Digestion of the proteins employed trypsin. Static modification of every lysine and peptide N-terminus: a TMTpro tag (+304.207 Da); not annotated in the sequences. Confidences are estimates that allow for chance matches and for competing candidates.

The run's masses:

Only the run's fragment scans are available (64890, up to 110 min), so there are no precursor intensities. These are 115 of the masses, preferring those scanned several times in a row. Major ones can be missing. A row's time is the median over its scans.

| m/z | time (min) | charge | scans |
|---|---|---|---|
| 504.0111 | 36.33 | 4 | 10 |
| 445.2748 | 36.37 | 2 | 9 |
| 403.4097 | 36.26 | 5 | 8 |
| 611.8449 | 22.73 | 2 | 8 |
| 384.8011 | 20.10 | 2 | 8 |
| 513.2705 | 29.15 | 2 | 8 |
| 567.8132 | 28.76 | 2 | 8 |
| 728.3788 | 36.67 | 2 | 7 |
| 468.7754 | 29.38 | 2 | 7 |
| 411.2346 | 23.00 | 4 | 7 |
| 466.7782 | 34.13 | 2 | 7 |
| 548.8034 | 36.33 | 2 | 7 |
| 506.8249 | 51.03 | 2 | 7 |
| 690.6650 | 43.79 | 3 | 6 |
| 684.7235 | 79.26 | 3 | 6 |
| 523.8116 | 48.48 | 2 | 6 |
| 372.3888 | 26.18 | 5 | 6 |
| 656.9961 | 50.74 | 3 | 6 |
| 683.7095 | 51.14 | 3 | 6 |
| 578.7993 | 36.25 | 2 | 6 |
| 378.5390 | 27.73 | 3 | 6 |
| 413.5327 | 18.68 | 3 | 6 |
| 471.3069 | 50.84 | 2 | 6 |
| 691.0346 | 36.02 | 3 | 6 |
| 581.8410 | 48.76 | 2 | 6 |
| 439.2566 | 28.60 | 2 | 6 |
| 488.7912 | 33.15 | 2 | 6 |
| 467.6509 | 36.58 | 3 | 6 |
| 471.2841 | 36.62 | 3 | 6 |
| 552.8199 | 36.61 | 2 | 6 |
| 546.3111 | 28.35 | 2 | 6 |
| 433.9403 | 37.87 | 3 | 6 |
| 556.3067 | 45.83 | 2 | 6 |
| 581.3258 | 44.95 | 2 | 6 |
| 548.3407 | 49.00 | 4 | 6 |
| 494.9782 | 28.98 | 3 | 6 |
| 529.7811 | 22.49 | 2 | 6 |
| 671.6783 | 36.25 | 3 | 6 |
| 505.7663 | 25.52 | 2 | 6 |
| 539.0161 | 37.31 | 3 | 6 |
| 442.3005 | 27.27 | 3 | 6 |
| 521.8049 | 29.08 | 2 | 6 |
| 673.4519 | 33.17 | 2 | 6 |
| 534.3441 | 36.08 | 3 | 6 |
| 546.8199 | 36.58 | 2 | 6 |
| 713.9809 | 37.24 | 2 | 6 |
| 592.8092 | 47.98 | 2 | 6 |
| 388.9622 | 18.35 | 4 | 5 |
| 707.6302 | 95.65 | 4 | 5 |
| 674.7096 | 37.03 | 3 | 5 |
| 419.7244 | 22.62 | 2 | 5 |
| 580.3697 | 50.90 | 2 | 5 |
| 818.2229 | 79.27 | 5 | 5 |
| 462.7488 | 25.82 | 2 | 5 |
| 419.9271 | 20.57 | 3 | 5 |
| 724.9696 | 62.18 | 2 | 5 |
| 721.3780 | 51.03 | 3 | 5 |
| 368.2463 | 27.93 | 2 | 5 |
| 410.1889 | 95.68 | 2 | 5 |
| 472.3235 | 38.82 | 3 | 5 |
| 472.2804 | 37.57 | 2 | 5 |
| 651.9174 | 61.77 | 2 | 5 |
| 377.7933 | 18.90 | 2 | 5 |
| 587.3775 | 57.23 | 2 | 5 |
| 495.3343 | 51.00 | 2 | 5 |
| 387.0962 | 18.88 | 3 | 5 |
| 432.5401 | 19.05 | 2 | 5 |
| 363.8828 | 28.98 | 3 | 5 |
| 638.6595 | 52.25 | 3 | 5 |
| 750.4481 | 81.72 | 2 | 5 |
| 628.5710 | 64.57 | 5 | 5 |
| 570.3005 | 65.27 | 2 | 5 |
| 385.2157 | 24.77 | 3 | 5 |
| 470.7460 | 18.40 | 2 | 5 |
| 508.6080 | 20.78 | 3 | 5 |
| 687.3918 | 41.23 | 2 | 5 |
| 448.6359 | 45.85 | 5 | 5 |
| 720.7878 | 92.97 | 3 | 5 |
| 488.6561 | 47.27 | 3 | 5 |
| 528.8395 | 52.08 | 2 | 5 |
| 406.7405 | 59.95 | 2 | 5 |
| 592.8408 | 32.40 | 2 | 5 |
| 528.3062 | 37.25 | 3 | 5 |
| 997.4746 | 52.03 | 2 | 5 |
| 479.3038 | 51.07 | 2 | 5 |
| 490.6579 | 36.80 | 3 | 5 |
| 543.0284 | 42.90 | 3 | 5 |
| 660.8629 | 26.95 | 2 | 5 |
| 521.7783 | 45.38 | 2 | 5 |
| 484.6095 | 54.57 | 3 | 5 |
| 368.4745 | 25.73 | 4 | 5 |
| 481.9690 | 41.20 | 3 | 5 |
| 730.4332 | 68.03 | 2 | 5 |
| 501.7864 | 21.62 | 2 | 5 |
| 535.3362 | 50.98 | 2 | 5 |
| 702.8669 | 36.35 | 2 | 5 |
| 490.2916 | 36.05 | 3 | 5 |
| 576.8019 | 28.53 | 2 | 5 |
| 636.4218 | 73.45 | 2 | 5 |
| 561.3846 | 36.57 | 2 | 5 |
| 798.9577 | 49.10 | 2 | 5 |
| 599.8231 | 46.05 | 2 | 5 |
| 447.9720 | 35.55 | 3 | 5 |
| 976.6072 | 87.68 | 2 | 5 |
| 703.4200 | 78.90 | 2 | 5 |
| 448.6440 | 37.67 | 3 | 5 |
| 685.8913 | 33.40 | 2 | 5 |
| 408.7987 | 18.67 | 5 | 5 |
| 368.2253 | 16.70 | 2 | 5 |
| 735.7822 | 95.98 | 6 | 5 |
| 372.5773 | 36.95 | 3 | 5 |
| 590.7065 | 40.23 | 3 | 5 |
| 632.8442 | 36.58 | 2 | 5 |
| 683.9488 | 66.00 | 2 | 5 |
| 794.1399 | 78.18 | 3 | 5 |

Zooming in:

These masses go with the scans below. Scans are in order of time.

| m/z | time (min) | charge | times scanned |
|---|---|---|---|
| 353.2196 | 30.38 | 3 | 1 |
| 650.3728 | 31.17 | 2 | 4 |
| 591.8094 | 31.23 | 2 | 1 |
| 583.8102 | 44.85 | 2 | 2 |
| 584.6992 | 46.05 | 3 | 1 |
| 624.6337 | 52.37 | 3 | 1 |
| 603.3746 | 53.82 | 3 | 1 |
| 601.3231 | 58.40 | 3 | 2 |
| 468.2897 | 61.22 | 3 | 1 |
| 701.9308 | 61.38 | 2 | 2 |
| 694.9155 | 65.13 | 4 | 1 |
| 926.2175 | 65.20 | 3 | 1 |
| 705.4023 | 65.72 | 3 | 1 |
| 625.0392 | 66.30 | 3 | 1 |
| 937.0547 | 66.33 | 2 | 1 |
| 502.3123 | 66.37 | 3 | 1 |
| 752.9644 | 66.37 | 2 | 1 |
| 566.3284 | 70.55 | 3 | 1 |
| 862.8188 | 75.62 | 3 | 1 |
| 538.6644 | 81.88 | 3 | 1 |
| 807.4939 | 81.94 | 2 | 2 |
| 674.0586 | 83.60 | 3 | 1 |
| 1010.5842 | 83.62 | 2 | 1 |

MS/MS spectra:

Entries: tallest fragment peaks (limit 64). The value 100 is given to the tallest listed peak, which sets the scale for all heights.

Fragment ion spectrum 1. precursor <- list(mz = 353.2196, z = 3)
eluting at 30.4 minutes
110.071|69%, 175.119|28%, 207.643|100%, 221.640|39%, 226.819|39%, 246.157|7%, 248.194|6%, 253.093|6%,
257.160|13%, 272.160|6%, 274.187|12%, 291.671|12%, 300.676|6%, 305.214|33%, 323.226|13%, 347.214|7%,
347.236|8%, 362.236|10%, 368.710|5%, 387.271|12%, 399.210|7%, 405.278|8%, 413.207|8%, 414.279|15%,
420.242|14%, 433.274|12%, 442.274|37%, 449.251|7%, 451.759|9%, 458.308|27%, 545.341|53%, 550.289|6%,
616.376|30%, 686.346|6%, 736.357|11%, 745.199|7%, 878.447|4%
What each peak is: y1+ +R at 175.12 | y2+ +V at 274.19 | y3+ +L at 387.27 | y4+ +A at 458.31 | y5+ +S at 545.34 | y6+ +A at 616.38 | b1+ +H at 442.27 | b1++ at 221.64 | b2++ +A at 257.16 | b3++ +S at 300.68 | b3-H2O++ at 291.67 | a1+ at 414.28 | prec-H2O+++ at 347.21 | SAL internal at 272.16 | imm. H at 110.07 | cleaved tag at 305.21
Best match: HASALVR
Match probability: 99%

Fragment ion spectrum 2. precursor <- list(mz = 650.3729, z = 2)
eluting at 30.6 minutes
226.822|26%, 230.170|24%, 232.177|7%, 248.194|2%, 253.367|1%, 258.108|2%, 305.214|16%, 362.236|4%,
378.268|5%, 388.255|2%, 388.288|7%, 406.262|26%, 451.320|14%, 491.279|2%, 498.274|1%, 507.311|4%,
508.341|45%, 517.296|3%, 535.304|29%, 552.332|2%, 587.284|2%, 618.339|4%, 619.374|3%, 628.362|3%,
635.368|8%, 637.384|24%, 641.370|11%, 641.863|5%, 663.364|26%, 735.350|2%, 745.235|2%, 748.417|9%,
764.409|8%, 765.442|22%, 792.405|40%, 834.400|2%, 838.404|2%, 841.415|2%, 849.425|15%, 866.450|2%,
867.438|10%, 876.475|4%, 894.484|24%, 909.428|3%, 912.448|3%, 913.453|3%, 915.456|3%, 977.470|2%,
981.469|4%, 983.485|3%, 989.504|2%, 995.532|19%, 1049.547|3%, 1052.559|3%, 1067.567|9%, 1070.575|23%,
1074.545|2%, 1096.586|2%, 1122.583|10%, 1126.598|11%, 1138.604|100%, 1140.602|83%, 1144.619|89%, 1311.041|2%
What each peak is: y1+ +K at 451.32 | y2+ +G at 508.34 | y3+ +E at 637.38 | y6+ +DAA at 894.48 | b1+ +T at 406.26 | b4+ +DAA at 663.36 | b5+ +E at 792.41 | b6+ +G at 849.43 | y3-H2O+ at 619.37 | y6-H2O+ at 876.48 | a1+ at 378.27 | a4+ at 635.37 | a5+ at 764.41 | prec-H2O++ at 641.37 | prec-NH3++ at 641.86 | DAA internal at 258.11 | cleaved tag at 305.21
Best match: TDAAEGK
Match probability: 35%
Alternative assignments: none of these, 65%

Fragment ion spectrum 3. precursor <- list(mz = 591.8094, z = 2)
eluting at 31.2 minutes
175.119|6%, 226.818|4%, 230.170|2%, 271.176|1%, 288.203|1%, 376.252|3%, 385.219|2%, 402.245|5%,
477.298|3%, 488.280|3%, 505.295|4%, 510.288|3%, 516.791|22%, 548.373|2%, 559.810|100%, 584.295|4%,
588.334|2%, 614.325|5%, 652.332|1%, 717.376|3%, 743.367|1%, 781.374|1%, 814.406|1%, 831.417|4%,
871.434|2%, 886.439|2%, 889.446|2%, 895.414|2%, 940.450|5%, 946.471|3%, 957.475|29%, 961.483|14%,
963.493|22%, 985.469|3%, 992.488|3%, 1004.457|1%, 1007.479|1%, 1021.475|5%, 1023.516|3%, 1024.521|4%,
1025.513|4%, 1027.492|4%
What each peak is: y1+ +R at 175.12 | y2+ +L at 288.20 | y3+ +N at 402.25 | b1+ +A at 376.25 | b2+ +E at 505.30 | b3+ +M(+15.99) at 652.33 | b4+ +E at 781.37 | b5+ +N at 895.41 | y2-NH3+ at 271.18 | y3-NH3+ at 385.22 | y5-CH4SO+ at 614.33 | y6-CH4SO+ at 743.37 | b3-CH4SO+ at 588.33 | b4-CH4SO+ at 717.38 | b5-CH4SO+ at 831.42 | a2+ at 477.30 | prec-CH4SO++ at 559.81
Best match: AEM(+15.99)ENLR
Match probability: 90%

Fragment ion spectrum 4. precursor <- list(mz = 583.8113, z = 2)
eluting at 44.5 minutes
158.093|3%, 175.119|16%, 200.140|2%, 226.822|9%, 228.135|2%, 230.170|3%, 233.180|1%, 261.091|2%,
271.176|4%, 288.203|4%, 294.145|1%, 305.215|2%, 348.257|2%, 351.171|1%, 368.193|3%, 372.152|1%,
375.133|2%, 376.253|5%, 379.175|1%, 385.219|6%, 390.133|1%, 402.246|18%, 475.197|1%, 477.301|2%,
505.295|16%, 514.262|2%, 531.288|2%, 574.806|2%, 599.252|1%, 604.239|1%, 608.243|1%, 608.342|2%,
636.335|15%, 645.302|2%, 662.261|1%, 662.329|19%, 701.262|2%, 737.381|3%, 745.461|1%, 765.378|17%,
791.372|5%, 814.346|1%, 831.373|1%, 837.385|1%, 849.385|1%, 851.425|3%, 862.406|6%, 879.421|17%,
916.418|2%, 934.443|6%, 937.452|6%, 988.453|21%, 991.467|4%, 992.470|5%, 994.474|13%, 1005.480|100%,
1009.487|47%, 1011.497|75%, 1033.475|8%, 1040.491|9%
Relative to scan 3, this peptide measures about 16.00 Da lighter. Recurring here: that scan's b1+, b2+, y1+, y2+ and y3+. Shifted by that mass: scan 3's b3+ to 636.34, b4+ to 765.38, b5+ to 879.42.
What each peak is: y1+ +R at 175.12 | y2+ +L at 288.20 | y3+ +N at 402.25 | y4+ +E at 531.29 | y5+ +M at 662.33 | y6+ +E at 791.37 | b1+ +A at 376.25 | b2+ +E at 505.30 | b3+ +M at 636.34 | b4+ +E at 765.38 | b5+ +N at 879.42 | y1-NH3+ at 158.09 | y2-NH3+ at 271.18 | y3-NH3+ at 385.22 | y4-NH3+ at 514.26 | y5-NH3+ at 645.30 | a1+ at 348.26 | a2+ at 477.30 | a3+ at 608.34 | a4+ at 737.38 | a5+ at 851.43 | prec-H2O++ at 574.81 | MEN internal at 375.13 | EME internal at 390.13 | cleaved tag at 305.22
Best match: AEMENLR
Match probability: 99%

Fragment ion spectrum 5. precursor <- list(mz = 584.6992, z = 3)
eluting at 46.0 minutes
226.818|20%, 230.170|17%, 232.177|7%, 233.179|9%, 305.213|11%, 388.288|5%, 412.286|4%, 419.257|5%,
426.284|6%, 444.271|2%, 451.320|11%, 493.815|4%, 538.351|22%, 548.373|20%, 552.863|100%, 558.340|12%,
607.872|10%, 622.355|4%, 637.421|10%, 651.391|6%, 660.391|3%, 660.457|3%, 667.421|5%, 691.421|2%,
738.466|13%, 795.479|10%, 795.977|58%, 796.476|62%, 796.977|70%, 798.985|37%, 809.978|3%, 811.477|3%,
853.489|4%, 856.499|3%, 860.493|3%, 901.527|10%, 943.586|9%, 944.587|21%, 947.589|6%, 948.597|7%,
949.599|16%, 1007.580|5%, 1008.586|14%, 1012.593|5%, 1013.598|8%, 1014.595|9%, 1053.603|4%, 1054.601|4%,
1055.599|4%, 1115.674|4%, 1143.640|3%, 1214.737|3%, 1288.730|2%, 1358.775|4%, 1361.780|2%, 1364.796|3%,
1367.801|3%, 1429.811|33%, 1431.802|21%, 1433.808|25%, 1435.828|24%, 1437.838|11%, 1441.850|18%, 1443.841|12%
What each peak is: y1+ +K at 451.32 | y2+ +S at 538.35 | y3+ +V at 637.42 | y4+ +T at 738.47 | y5+ +Y at 901.53 | y6++ +K at 667.42 | b1+ +N at 419.26 | b2++ +K at 426.28 | b4+ +YT at 1115.67 | b4++ at 558.34 | b5+ +V at 1214.74 | b5++ at 607.87 | b6++ +S at 651.39 | cleaved tag at 305.21
Best match: NKYTVSK
Match probability: 90%

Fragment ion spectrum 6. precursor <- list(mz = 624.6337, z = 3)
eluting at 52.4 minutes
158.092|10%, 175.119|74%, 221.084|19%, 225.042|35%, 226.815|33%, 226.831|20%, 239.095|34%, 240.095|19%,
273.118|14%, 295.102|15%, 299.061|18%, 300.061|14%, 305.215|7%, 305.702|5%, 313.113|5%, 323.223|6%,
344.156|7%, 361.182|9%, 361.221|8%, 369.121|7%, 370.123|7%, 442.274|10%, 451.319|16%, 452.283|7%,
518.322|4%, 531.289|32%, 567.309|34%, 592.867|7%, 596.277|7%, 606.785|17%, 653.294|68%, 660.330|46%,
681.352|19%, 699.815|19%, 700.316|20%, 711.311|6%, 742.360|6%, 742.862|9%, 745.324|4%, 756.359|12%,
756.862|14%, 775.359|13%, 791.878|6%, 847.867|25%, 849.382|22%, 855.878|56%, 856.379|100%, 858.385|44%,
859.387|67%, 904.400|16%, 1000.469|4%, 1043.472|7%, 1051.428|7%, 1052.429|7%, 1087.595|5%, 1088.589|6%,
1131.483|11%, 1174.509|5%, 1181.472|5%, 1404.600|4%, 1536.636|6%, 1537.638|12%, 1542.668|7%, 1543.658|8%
What each peak is: y1+ +R at 175.12 | y3+ +AD at 361.18 | y5+ +GL at 531.29 | y6+ +E at 660.33 | y7+ +D at 775.36 | y8+ +E at 904.40 | y10++ +MR at 596.28 | y11++ +N at 653.29 | b1+ +F at 452.28 | b2+ +D at 567.31 | b3+ +N at 681.35 | b7++ at 606.79 | b9++ +EG at 699.82 | b10++ +L at 756.36 | b11++ +A at 791.88 | y1-NH3+ at 158.09 | y2-NH3+ at 273.12 | y3-NH3+ at 344.16 | y9-NH3+ at 1043.47 | y10-NH3+ at 1174.51 | cleaved tag at 305.22 | b9++ isotope at 700.32 | b10++ isotope at 756.86
Best match: FDNMREDEGLADR
Match probability: 99%

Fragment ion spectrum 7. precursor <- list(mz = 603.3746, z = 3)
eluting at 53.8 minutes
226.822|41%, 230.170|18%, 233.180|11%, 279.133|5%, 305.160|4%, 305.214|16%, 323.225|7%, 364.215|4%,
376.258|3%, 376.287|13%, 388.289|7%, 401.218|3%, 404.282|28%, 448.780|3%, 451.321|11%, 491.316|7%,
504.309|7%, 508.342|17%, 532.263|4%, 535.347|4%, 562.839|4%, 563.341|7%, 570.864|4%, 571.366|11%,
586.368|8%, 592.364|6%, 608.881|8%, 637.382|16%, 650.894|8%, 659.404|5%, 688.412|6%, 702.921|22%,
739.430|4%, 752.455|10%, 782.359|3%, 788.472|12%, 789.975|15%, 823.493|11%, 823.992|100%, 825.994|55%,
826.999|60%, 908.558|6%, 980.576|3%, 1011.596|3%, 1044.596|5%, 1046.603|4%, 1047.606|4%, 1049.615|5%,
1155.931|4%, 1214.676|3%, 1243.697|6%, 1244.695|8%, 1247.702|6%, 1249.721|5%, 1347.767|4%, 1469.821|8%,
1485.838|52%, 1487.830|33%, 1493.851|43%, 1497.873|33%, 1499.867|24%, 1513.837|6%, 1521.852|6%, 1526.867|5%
What each peak is: y1+ +K at 451.32 | y2+ +G at 508.34 | y3+ +E at 637.38 | y4++ +K at 535.35 | y5++ +F at 608.88 | y6++ +T at 659.40 | y7++ +S at 702.92 | b1+ +V at 404.28 | b2+ +S at 491.32 | b3+ +T at 592.36 | b4+ +F at 739.43 | b5++ +K at 586.37 | b6++ +E at 650.89 | a1+ at 376.29 | cleaved tag at 305.21
Best match: VSTFKEGK
Match probability: 99%

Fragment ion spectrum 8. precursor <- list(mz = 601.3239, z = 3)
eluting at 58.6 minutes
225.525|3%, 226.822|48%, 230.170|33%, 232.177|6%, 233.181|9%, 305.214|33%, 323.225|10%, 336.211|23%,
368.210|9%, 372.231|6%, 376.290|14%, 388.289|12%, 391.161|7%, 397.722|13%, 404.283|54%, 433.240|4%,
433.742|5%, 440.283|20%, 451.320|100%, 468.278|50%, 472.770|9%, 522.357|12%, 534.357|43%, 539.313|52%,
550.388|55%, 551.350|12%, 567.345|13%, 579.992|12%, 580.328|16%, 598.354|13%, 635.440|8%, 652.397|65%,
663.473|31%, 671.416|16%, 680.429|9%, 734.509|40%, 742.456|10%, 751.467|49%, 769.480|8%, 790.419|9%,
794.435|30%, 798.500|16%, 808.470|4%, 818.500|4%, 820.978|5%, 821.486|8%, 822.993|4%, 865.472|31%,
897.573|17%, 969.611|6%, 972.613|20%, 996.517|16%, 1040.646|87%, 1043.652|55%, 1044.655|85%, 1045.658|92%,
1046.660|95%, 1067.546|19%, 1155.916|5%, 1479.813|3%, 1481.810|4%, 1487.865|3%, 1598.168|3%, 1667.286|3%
What each peak is: y1+ +K at 451.32 | y2+ +M(+15.99) at 598.35 | y3++ +H at 368.21 | b1+ +V at 404.28 | b2+ +F at 551.35 | b4+ +QD at 794.44 | b5+ +A at 865.47 | b6+ +M at 996.52 | b7+ +A at 1067.55 | y2-CH4SO+ at 534.36 | y3-CH4SO+ at 671.42 | y3-CH4SO++ at 336.21 | y4-CH4SO+ at 742.46 | a1+ at 376.29 | prec-CH4SO+++ at 579.99 | cleaved tag at 305.21 | prec-CH4SO+++ isotope at 580.33
Best match: VFQDAMAHM(+15.99)K
Match probability: 99%

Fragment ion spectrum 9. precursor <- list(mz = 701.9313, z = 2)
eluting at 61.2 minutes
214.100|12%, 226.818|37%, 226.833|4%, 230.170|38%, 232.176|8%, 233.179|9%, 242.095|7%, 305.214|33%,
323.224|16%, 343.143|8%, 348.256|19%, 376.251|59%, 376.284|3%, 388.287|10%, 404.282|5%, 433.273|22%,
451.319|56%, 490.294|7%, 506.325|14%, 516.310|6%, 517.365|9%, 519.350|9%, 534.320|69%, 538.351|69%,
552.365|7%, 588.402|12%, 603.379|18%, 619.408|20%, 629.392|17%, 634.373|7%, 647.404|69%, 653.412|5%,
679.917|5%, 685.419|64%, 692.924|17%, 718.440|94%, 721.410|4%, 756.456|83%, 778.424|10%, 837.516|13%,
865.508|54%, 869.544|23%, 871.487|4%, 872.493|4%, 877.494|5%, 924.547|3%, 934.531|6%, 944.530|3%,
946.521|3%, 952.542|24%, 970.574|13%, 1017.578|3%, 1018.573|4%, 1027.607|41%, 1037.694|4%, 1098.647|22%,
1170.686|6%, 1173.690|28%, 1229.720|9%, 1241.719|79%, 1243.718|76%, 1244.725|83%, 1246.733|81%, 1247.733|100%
What each peak is: y1+ +K at 451.32 | y2+ +S at 538.35 | y3+ +F at 685.42 | y4+ +A at 756.46 | y5+ +I at 869.54 | y7+ +GT at 1027.61 | b1+ +A at 376.25 | b2+ +G at 433.27 | b3+ +T at 534.32 | b4+ +I at 647.40 | b5+ +A at 718.44 | b6+ +F at 865.51 | b7+ +S at 952.54 | b3-H2O+ at 516.31 | b4-H2O+ at 629.39 | b7-H2O+ at 934.53 | a1+ at 348.26 | a3+ at 506.33 | a4+ at 619.41 | a6+ at 837.52 | a7+ at 924.55 | prec-H2O++ at 692.92 | cleaved tag at 305.21
Best match: AGTIAFSK
Match probability: 99%
Apparently also in the isolation window: ESISGVSLDEETTK [z=3] - y2+ at 552.37 | b3+ at 634.37 | y3+ at 653.41 | b5+ at 778.42 | b6+ at 877.49

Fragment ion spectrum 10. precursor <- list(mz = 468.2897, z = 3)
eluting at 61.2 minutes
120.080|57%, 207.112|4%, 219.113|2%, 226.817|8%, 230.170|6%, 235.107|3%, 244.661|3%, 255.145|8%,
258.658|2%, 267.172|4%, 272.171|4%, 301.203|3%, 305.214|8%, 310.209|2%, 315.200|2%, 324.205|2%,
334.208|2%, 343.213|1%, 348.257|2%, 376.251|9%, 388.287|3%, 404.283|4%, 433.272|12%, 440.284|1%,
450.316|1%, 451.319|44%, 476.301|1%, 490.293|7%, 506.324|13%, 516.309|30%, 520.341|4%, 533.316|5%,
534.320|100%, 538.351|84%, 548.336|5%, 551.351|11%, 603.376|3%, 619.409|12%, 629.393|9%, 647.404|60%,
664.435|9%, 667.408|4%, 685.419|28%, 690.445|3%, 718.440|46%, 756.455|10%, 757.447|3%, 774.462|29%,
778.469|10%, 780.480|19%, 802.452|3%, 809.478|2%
Same neutral mass as scan 9, in a different charge state and at about the same time. The peaks in common include scan 9's b2+, b3+, b4+, b5+, y1+, y2+, y3+ and y4+.
What each peak is: y1+ +K at 451.32 | y2+ +S at 538.35 | y3+ +F at 685.42 | y3++ at 343.21 | y4+ +A at 756.46 | b1+ +A at 376.25 | b2+ +G at 433.27 | b3+ +T at 534.32 | b4+ +I at 647.40 | b5+ +A at 718.44 | y2-H2O+ at 520.34 | y3-H2O+ at 667.41 | y3-H2O++ at 334.21 | b3-H2O+ at 516.31 | b4-H2O+ at 629.39 | a1+ at 348.26 | a3+ at 506.32 | a4+ at 619.41 | a5+ at 690.45 | FS-CO internal at 207.11 | AF internal at 219.11 | FS internal at 235.11 | imm. F at 120.08 | cleaved tag at 305.21
Best match: AGTIAFSK
Match probability: 99%

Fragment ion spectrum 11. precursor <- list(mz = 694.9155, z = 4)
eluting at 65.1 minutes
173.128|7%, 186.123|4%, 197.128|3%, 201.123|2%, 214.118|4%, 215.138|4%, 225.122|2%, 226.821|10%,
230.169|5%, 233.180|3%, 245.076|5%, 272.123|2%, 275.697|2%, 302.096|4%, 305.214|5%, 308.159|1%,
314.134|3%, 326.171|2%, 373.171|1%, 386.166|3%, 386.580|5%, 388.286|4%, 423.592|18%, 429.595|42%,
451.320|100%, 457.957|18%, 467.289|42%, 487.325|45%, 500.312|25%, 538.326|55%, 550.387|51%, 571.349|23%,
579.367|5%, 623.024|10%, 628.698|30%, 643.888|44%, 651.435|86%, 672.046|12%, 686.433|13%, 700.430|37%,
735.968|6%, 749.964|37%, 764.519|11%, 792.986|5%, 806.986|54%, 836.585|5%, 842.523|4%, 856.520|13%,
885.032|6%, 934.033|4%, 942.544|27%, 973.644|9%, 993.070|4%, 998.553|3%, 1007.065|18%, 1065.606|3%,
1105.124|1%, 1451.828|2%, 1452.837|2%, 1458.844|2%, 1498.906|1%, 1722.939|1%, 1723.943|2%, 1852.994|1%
What each peak is: y1+ +K at 451.32 | y2+ +V at 550.39 | y2++ at 275.70 | y3+ +T at 651.44 | y4+ +I at 764.52 | y7+ +GDE at 1065.61 | b2+ +VK at 836.59 | b3+ +H at 973.64 | b3++ at 487.33 | b5++ +PS at 579.37 | b5+++ at 386.58 | b6++ +E at 643.89 | b6+++ at 429.60 | b7++ +I at 700.43 | b7+++ at 467.29 | b8++ +V at 749.96 | b8+++ at 500.31 | b9++ +N at 806.99 | b9+++ at 538.33 | b10++ +V at 856.52 | b10+++ at 571.35 | b11++ +G at 885.03 | b12++ +D at 942.54 | b12+++ at 628.70 | b13++ +E at 1007.07 | b12-NH3++ at 934.03 | b13-NH3++ at 998.55 | b15-H2O++ at 1105.12 | TV-CO internal at 173.13 | VN-CO internal at 186.12 | IT-H2O internal at 197.13 | TV internal at 201.12 | VN internal at 214.12 | IT internal at 215.14 | DE internal at 245.08 | VGD internal at 272.12 | GDE internal at 302.10 | PSE internal at 314.13 | NVGD internal at 386.17 | cleaved tag at 305.21
Best match: VKHPSEIVNVGDEITVK
Match probability: 99%

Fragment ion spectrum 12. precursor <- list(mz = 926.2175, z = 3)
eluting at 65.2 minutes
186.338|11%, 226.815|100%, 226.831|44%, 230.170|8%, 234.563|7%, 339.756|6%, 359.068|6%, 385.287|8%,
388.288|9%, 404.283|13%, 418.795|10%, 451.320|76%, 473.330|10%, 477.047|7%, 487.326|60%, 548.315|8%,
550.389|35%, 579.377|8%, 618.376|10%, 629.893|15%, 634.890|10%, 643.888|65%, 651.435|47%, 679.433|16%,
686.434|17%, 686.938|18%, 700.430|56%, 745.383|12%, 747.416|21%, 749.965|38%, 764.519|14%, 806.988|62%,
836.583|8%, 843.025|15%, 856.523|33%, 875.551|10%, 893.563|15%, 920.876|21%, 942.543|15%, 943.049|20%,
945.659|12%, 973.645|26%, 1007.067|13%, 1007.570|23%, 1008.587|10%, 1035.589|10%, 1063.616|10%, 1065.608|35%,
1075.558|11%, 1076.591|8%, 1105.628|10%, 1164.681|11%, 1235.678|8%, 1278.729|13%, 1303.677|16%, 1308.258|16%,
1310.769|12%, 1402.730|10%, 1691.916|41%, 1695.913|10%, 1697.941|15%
Same neutral mass as scan 11, at another charge and at about the same time. Shared peaks include scan 11's b10++, b12++, b13++, y1+, y2+, y3+, y4+ and y7+.
What each peak is: y1+ +K at 451.32 | y2+ +V at 550.39 | y3+ +T at 651.44 | y4+ +I at 764.52 | y5+ +E at 893.56 | y6+ +D at 1008.59 | y7+ +G at 1065.61 | y8+ +V at 1164.68 | y9+ +N at 1278.73 | b1+ +V at 404.28 | b2+ +K at 836.58 | b2++ at 418.80 | b3+ +H at 973.65 | b3++ at 487.33 | b6++ +PSE at 643.89 | b7++ +I at 700.43 | b8++ +V at 749.97 | b9++ +N at 806.99 | b10++ +V at 856.52 | b12++ +GD at 942.54 | b13++ +E at 1007.07 | b14++ +I at 1063.62 | y5-H2O+ at 875.55 | b6-H2O++ at 634.89 | b15-NH3++ at 1105.63 | a3+ at 945.66 | b12++ isotope at 943.05 | b13++ isotope at 1007.57
Best match: VKHPSEIVNVGDEITVK
Match probability: 99%
Apparently also in the isolation window: ALEEAGAEVEVK [z=2] - b3+ at 618.38 | y3+ at 679.43 | b4+ at 747.42 | b8+ at 1075.56 | y9+ at 1235.68 | b10+ at 1303.68 | b11+ at 1402.73

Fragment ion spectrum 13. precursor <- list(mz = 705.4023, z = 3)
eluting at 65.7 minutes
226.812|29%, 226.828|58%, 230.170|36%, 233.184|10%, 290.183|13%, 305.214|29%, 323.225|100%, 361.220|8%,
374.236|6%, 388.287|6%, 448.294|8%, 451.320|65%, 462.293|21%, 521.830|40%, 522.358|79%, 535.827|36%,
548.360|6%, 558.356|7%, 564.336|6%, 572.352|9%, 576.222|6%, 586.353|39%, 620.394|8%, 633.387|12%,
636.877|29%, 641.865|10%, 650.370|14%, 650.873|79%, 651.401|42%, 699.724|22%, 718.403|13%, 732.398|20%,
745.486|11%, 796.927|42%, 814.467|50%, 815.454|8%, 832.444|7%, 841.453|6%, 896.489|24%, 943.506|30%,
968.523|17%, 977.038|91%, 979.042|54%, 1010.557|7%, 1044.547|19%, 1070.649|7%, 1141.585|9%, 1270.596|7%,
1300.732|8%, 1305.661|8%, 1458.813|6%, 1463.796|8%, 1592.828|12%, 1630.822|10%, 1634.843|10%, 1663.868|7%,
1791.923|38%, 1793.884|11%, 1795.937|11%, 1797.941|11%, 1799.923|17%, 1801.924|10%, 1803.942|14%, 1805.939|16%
What each peak is: y1+ +K at 451.32 | y2+ +A at 522.36 | y3+ +E at 651.40 | y4+ +Y at 814.47 | b6+ at 1300.73 | b6++ at 650.87 | b7+ +Y at 1463.80 | b7++ at 732.40 | b8+ +E at 1592.83 | b8++ at 796.93 | b9+ +A at 1663.87 | b9++ at 832.44 | y3-H2O+ at 633.39 | b6-H2O++ at 641.87 | prec-NH3+++ at 699.72 | cleaved tag at 305.21
Best match: ESLSM(+15.99)KYEAK
Match probability: 85%
Alternative assignments: none of these, 15%

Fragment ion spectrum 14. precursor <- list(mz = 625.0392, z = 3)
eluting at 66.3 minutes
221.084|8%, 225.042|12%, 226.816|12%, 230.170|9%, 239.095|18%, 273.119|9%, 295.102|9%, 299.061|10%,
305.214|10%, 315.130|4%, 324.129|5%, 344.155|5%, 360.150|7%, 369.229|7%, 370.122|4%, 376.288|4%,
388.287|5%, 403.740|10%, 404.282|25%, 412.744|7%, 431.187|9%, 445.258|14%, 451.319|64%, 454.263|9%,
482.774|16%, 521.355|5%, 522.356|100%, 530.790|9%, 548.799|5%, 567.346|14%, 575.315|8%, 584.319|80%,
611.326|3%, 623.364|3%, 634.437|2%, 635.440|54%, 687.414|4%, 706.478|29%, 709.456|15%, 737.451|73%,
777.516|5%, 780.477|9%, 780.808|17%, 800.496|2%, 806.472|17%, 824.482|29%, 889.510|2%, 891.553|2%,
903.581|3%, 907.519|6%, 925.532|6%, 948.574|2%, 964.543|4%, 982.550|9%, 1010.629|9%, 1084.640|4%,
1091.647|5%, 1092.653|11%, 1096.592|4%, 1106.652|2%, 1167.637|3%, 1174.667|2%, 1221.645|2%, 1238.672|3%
What each peak is: y1+ +K at 451.32 | y2+ +A at 522.36 | y3+ +L at 635.44 | y4+ +A at 706.48 | y5+ +A at 777.52 | y6+ +N at 891.55 | y7+ +G at 948.57 | b1+ +V at 404.28 | b2+ +Y at 567.35 | b4+ +GI at 737.45 | b5+ +S at 824.48 | b6+ +T at 925.53 | b7+ +G at 982.55 | b8+ +N at 1096.59 | b9+ +A at 1167.64 | b10+ +A at 1238.67 | b5-H2O+ at 806.47 | b6-H2O+ at 907.52 | b7-H2O+ at 964.54 | b10-NH3+ at 1221.65 | a1+ at 376.29 | a4+ at 709.46 | TGN internal at 273.12 | TGNA internal at 344.16 | STGN internal at 360.15 | cleaved tag at 305.21
Best match: VYGISTGNAALAK
Match probability: 99%

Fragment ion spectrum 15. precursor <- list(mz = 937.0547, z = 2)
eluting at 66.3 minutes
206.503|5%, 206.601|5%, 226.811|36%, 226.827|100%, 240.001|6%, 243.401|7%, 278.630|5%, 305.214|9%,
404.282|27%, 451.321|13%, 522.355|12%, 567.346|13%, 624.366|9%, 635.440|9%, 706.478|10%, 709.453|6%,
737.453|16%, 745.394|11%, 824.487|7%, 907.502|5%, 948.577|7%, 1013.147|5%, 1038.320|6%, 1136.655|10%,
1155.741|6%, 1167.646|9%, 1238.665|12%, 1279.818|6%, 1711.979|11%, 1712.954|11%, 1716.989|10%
Same neutral mass as scan 14, in a different charge state and at about the same time. Shared peaks include that scan's b5+, b9+, b10+, y1+, y2+, y3+, y4+ and y7+.
What each peak is: y1+ +K at 451.32 | y2+ +A at 522.36 | y3+ +L at 635.44 | y4+ +A at 706.48 | y7+ +GNA at 948.58 | y9+ +ST at 1136.66 | b1+ +V at 404.28 | b2+ +Y at 567.35 | b3+ +G at 624.37 | b4+ +I at 737.45 | b5+ +S at 824.49 | b9+ at 1167.65 | b10+ +A at 1238.67 | a4+ at 709.45 | cleaved tag at 305.21
Best match: VYGISTGNAALAK
Match probability: 99%

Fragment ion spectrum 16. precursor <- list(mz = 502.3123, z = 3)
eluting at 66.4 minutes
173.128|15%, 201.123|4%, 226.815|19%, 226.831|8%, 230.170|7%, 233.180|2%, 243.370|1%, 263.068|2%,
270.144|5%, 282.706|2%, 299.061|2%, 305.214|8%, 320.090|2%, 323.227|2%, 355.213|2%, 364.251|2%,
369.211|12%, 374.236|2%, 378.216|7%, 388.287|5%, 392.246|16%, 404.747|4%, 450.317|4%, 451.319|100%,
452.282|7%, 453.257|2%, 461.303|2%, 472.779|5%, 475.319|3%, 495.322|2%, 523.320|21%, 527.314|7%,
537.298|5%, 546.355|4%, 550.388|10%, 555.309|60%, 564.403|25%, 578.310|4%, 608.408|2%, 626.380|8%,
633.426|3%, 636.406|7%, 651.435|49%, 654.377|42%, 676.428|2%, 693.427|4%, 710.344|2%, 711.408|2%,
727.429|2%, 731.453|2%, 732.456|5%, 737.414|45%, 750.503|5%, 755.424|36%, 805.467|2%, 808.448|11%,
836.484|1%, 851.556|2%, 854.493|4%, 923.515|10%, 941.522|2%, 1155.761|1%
What each peak is: y1+ +K at 451.32 | y2+ +L at 564.40 | y2++ at 282.71 | y3+ +S at 651.44 | y4+ +V at 750.50 | y5+ +T at 851.56 | b1+ +S at 392.25 | b2+ +Y at 555.31 | b3+ +V at 654.38 | b4+ +T at 755.42 | b5+ +V at 854.49 | b6+ +S at 941.52 | y3-H2O+ at 633.43 | b2-H2O+ at 537.30 | b4-H2O+ at 737.41 | b5-H2O+ at 836.48 | b6-H2O+ at 923.52 | a1+ at 364.25 | a2+ at 527.31 | a3+ at 626.38 | a4+ at 727.43 | VT-CO internal at 173.13 | VT internal at 201.12 | cleaved tag at 305.21
Best match: SYVTVSLK
Match probability: 99%

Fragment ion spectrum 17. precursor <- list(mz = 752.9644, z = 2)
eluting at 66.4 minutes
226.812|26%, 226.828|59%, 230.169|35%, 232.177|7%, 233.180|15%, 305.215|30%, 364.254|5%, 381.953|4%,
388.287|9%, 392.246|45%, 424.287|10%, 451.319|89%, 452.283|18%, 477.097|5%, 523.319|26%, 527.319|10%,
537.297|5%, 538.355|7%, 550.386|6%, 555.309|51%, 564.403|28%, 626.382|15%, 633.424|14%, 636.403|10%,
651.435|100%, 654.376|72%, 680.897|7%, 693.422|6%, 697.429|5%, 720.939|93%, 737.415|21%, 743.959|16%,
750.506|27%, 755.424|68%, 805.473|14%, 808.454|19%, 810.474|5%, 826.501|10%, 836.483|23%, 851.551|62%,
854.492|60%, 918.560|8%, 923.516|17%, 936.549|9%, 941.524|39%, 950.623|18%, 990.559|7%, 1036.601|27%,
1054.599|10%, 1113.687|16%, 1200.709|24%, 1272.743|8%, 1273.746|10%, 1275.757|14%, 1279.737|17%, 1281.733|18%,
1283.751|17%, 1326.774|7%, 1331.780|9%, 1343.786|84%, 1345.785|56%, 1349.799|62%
The same neutral mass as scan 16, in a different charge state and at about the same time. Shared peaks include scan 16's b4+, b5+, b6+, y1+, y2+, y3+, y4+ and y5+.
What each peak is: y1+ +K at 451.32 | y2+ +L at 564.40 | y3+ +S at 651.44 | y4+ +V at 750.51 | y5+ +T at 851.55 | y6+ +V at 950.62 | y7+ +Y at 1113.69 | b1+ +S at 392.25 | b2+ +Y at 555.31 | b3+ +V at 654.38 | b4+ +T at 755.42 | b5+ +V at 854.49 | b6+ +S at 941.52 | b7+ +L at 1054.60 | y3-H2O+ at 633.42 | b2-H2O+ at 537.30 | b4-H2O+ at 737.42 | b5-H2O+ at 836.48 | b6-H2O+ at 923.52 | b7-H2O+ at 1036.60 | a1+ at 364.25 | a2+ at 527.32 | a3+ at 626.38 | a5+ at 826.50 | prec-H2O++ at 743.96 | cleaved tag at 305.22
Best match: SYVTVSLK
Match probability: 99%

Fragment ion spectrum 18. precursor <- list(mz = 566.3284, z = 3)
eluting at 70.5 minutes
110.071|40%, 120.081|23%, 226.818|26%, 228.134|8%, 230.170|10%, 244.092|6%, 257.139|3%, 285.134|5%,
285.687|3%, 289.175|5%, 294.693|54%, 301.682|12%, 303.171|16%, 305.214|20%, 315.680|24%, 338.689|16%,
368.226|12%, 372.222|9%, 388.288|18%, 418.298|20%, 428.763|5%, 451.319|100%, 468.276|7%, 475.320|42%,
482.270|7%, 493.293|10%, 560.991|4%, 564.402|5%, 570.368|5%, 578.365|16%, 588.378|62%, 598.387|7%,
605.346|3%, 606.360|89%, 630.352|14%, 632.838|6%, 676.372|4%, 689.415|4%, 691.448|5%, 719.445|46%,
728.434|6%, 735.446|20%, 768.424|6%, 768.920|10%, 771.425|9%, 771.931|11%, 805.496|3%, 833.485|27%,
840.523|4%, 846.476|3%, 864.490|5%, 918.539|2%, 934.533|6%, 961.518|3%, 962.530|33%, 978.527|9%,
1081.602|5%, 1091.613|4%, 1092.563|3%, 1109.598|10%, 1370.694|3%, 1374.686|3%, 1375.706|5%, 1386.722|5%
What each peak is: y1+ +K at 451.32 | y2+ +H at 588.38 | y2++ at 294.69 | y3+ +F at 735.45 | y3++ at 368.23 | y4+ +E at 864.49 | y5+ +N at 978.53 | y6+ +I at 1091.61 | b1+ +L at 418.30 | b2+ +G at 475.32 | b3+ +M at 606.36 | b4+ +I at 719.45 | b5+ +N at 833.49 | b6+ +E at 962.53 | b7+ +F at 1109.60 | y2-H2O+ at 570.37 | y4-H2O+ at 846.48 | b7-NH3+ at 1092.56 | a3+ at 578.37 | a4+ at 691.45 | a5+ at 805.50 | a6+ at 934.53 | a7+ at 1081.60 | IN internal at 228.13 | NE internal at 244.09 | FH-CO internal at 257.14 | FH internal at 285.13 | imm. H at 110.07 | imm. F at 120.08 | cleaved tag at 305.21
Best match: LGMINEFHK
Match probability: 99%

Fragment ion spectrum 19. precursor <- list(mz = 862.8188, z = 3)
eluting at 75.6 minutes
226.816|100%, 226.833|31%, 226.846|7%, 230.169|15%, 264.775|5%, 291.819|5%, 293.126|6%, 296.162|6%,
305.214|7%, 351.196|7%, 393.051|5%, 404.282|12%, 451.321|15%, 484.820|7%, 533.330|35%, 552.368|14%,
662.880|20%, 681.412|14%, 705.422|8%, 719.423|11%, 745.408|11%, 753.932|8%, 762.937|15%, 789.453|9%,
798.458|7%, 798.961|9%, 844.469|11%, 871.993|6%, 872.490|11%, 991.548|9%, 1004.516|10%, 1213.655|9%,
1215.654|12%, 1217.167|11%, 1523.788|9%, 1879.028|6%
What each peak is: y1+ +K at 451.32 | y2+ +T at 552.37 | y3+ +E at 681.41 | y4+ +Y at 844.47 | y5+ +F at 991.55 | b1+ +V at 404.28 | b5++ at 533.33 | b8++ +AMG at 662.88 | b9++ +L at 719.42 | b10++ +S at 762.94 | b11++ +A at 798.46 | b12++ +F at 871.99 | b10-H2O++ at 753.93 | b11-H2O++ at 789.45 | cleaved tag at 305.21 | b11++ isotope at 798.96 | b12++ isotope at 872.49
Best match: VKGGN(+0.98)AMGLSAFYETK
Match probability: 95%

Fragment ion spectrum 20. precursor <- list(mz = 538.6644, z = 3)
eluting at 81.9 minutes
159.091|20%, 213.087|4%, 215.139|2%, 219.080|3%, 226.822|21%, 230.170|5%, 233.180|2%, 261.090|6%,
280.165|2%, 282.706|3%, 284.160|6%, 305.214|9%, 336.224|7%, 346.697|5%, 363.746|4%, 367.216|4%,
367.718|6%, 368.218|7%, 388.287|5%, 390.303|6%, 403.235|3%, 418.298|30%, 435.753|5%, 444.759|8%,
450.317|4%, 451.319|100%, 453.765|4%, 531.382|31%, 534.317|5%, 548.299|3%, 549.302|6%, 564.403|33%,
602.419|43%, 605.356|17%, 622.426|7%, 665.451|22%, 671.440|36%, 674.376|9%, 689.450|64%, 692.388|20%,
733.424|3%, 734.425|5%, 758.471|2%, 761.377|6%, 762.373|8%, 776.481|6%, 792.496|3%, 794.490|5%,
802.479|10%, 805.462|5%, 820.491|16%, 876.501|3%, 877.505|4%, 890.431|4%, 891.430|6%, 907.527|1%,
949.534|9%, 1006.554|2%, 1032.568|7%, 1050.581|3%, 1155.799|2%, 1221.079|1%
What each peak is: y1+ +K at 451.32 | y2+ +L at 564.40 | y2++ at 282.71 | y3+ +T at 665.45 | y4+ +E at 794.49 | b1+ +L at 418.30 | b2+ +I at 531.38 | b3+ +A at 602.42 | b4+ +S at 689.45 | b5+ +M at 820.49 | b6+ +E at 949.53 | b7+ +T at 1050.58 | y4-H2O+ at 776.48 | y5-H2O+ at 907.53 | b4-H2O+ at 671.44 | b5-H2O+ at 802.48 | b7-H2O+ at 1032.57 | a1+ at 390.30 | a5+ at 792.50 | TL internal at 215.14 | SM internal at 219.08 | ME internal at 261.09 | cleaved tag at 305.21
Best match: LIASMETLK
Match probability: 99%

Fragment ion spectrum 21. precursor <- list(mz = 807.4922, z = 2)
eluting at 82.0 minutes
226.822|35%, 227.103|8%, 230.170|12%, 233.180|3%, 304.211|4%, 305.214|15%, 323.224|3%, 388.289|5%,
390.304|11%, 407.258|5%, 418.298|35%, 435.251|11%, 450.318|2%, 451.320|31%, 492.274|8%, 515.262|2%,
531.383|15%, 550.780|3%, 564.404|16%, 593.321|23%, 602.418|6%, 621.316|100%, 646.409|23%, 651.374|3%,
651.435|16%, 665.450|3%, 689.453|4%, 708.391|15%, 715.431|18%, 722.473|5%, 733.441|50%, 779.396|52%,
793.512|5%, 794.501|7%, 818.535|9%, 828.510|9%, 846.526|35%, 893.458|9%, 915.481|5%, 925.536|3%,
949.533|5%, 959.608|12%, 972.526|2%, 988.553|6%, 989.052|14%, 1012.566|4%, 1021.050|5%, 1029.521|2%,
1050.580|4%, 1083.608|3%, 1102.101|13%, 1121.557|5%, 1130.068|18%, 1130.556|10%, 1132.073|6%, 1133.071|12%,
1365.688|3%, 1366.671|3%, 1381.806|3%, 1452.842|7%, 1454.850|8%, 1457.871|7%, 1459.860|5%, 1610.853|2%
Same neutral mass as scan 20, at another charge and at about the same time. Recurring here: that scan's b3+, b4+, b6+, b7+, y1+, y2+, y3+ and y4+.
What each peak is: y1+ +K at 451.32 | y2+ +L at 564.40 | y3+ +T at 665.45 | y4+ +E at 794.50 | y5+ +M at 925.54 | y6+ +S at 1012.57 | y7+ +A at 1083.61 | b1+ +L at 418.30 | b2+ +I at 531.38 | b3+ +A at 602.42 | b4+ +S at 689.45 | b6+ +ME at 949.53 | b7+ +T at 1050.58 | a1+ at 390.30 | cleaved tag at 305.21
Best match: LIASMETLK
Match probability: 99%
Apparently also in the isolation window: LIDSIIPEPLGGAHRNPEAM(+15.99)AASLK [z=4] - b3+ at 646.41 | y3+ at 651.44 | y4+ at 722.47 | b4+ at 733.44 | y5+ at 793.51 | b5+ at 846.53 | b6+ at 959.61

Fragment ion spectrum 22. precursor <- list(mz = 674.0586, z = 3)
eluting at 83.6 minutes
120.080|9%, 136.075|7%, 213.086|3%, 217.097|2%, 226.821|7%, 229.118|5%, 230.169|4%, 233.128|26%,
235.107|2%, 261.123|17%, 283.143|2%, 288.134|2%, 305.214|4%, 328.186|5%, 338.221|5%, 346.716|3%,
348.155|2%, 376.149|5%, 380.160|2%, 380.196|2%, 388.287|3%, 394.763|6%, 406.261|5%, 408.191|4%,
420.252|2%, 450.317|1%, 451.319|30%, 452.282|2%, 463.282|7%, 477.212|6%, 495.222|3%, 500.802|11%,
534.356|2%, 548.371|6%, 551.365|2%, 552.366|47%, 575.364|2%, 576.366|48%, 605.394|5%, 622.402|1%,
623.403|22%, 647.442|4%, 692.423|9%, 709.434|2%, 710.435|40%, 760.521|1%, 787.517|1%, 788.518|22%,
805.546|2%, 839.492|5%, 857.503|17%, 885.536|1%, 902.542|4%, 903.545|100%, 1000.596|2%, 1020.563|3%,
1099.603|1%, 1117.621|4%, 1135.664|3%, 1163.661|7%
What each peak is: y1+ +K at 451.32 | y2+ +T at 552.37 | y3+ +A at 623.40 | y4+ +S at 710.44 | y5+ +F at 857.50 | y6+ +Y at 1020.56 | y7+ +P at 1117.62 | b1+ +T at 406.26 | b2+ +G at 463.28 | b3+ +L at 576.37 | b5+ +VL at 788.52 | b6+ +D at 903.55 | b7+ +P at 1000.60 | b8+ +Y at 1163.66 | y2-H2O+ at 534.36 | y3-H2O+ at 605.39 | y4-H2O+ at 692.42 | y4-H2O++ at 346.72 | y5-H2O+ at 839.49 | y5-H2O++ at 420.25 | y7-H2O+ at 1099.60 | b6-H2O+ at 885.54 | a3+ at 548.37 | a5+ at 760.52 | a8+ at 1135.66 | DP internal at 213.09 | FS-H2O internal at 217.10 | LD internal at 229.12 | PY-CO internal at 233.13 | FS internal at 235.11 | PY internal at 261.12 | VLD internal at 328.19 | DPY internal at 376.15 | PYF internal at 408.19 | PYFS internal at 495.22 | imm. F at 120.08 | imm. Y at 136.08 | cleaved tag at 305.21
Best match: TGLVLDPYFSATK
Match probability: 99%

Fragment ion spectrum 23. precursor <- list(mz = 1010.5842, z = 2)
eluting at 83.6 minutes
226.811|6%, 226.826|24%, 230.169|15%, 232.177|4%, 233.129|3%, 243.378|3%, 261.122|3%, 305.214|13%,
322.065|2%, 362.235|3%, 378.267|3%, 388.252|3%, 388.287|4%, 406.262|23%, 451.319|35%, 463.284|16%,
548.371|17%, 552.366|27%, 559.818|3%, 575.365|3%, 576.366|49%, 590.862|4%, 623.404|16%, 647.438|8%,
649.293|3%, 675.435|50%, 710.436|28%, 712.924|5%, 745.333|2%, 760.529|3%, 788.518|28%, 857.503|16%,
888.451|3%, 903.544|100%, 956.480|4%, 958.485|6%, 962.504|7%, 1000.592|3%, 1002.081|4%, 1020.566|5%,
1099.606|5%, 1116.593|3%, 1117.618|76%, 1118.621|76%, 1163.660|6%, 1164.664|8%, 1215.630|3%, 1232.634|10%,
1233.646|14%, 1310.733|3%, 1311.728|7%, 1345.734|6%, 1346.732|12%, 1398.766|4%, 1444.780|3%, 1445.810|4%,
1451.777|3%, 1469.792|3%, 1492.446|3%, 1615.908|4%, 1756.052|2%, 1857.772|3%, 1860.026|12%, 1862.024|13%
Same neutral mass as scan 22, at another charge and at about the same time. Shared peaks include scan 22's b8+, y1+, y2+, y3+, y4+, y5+, y6+ and y7+.
What each peak is: y1+ +K at 451.32 | y2+ +T at 552.37 | y3+ +A at 623.40 | y4+ +S at 710.44 | y5+ +F at 857.50 | y6+ +Y at 1020.57 | y7+ +P at 1117.62 | y9+ +LD at 1345.73 | b1+ +T at 406.26 | b2+ +G at 463.28 | b3+ +L at 576.37 | b4+ +V at 675.44 | b5+ +L at 788.52 | b6+ +D at 903.54 | b7+ +P at 1000.59 | b8+ +Y at 1163.66 | b9+ +F at 1310.73 | y7-H2O+ at 1099.61 | y8-NH3+ at 1215.63 | a1+ at 378.27 | a3+ at 548.37 | a4+ at 647.44 | PY-CO internal at 233.13 | PY internal at 261.12 | cleaved tag at 305.21 | y7+ isotope at 1118.62 | b8+ isotope at 1164.66
Best match: TGLVLDPYFSATK
Match probability: 99%

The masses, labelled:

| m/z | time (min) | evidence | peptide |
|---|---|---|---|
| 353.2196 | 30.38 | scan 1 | HASALVR |
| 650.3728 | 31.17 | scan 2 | TDAAEGK (only a guess) |
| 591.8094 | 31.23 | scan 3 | AEM(+15.99)ENLR |
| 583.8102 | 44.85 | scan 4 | AEMENLR |
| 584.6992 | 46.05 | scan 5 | NKYTVSK |
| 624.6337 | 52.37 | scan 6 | FDNMREDEGLADR |
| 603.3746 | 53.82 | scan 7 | VSTFKEGK |
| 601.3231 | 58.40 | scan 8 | VFQDAMAHM(+15.99)K |
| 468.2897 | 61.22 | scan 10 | AGTIAFSK |
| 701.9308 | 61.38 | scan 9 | AGTIAFSK |
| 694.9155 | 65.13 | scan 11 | VKHPSEIVNVGDEITVK |
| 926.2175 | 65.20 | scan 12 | VKHPSEIVNVGDEITVK |
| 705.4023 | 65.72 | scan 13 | ESLSM(+15.99)KYEAK |
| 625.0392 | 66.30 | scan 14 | VYGISTGNAALAK |
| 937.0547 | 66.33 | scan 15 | VYGISTGNAALAK |
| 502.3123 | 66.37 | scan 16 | SYVTVSLK |
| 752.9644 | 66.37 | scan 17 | SYVTVSLK |
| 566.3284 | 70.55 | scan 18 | LGMINEFHK |
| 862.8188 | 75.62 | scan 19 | VKGGN(+0.98)AMGLSAFYETK |
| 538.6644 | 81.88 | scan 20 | LIASMETLK |
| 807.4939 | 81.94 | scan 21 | LIASMETLK |
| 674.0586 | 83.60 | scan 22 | TGLVLDPYFSATK |
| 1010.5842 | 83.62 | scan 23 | TGLVLDPYFSATK |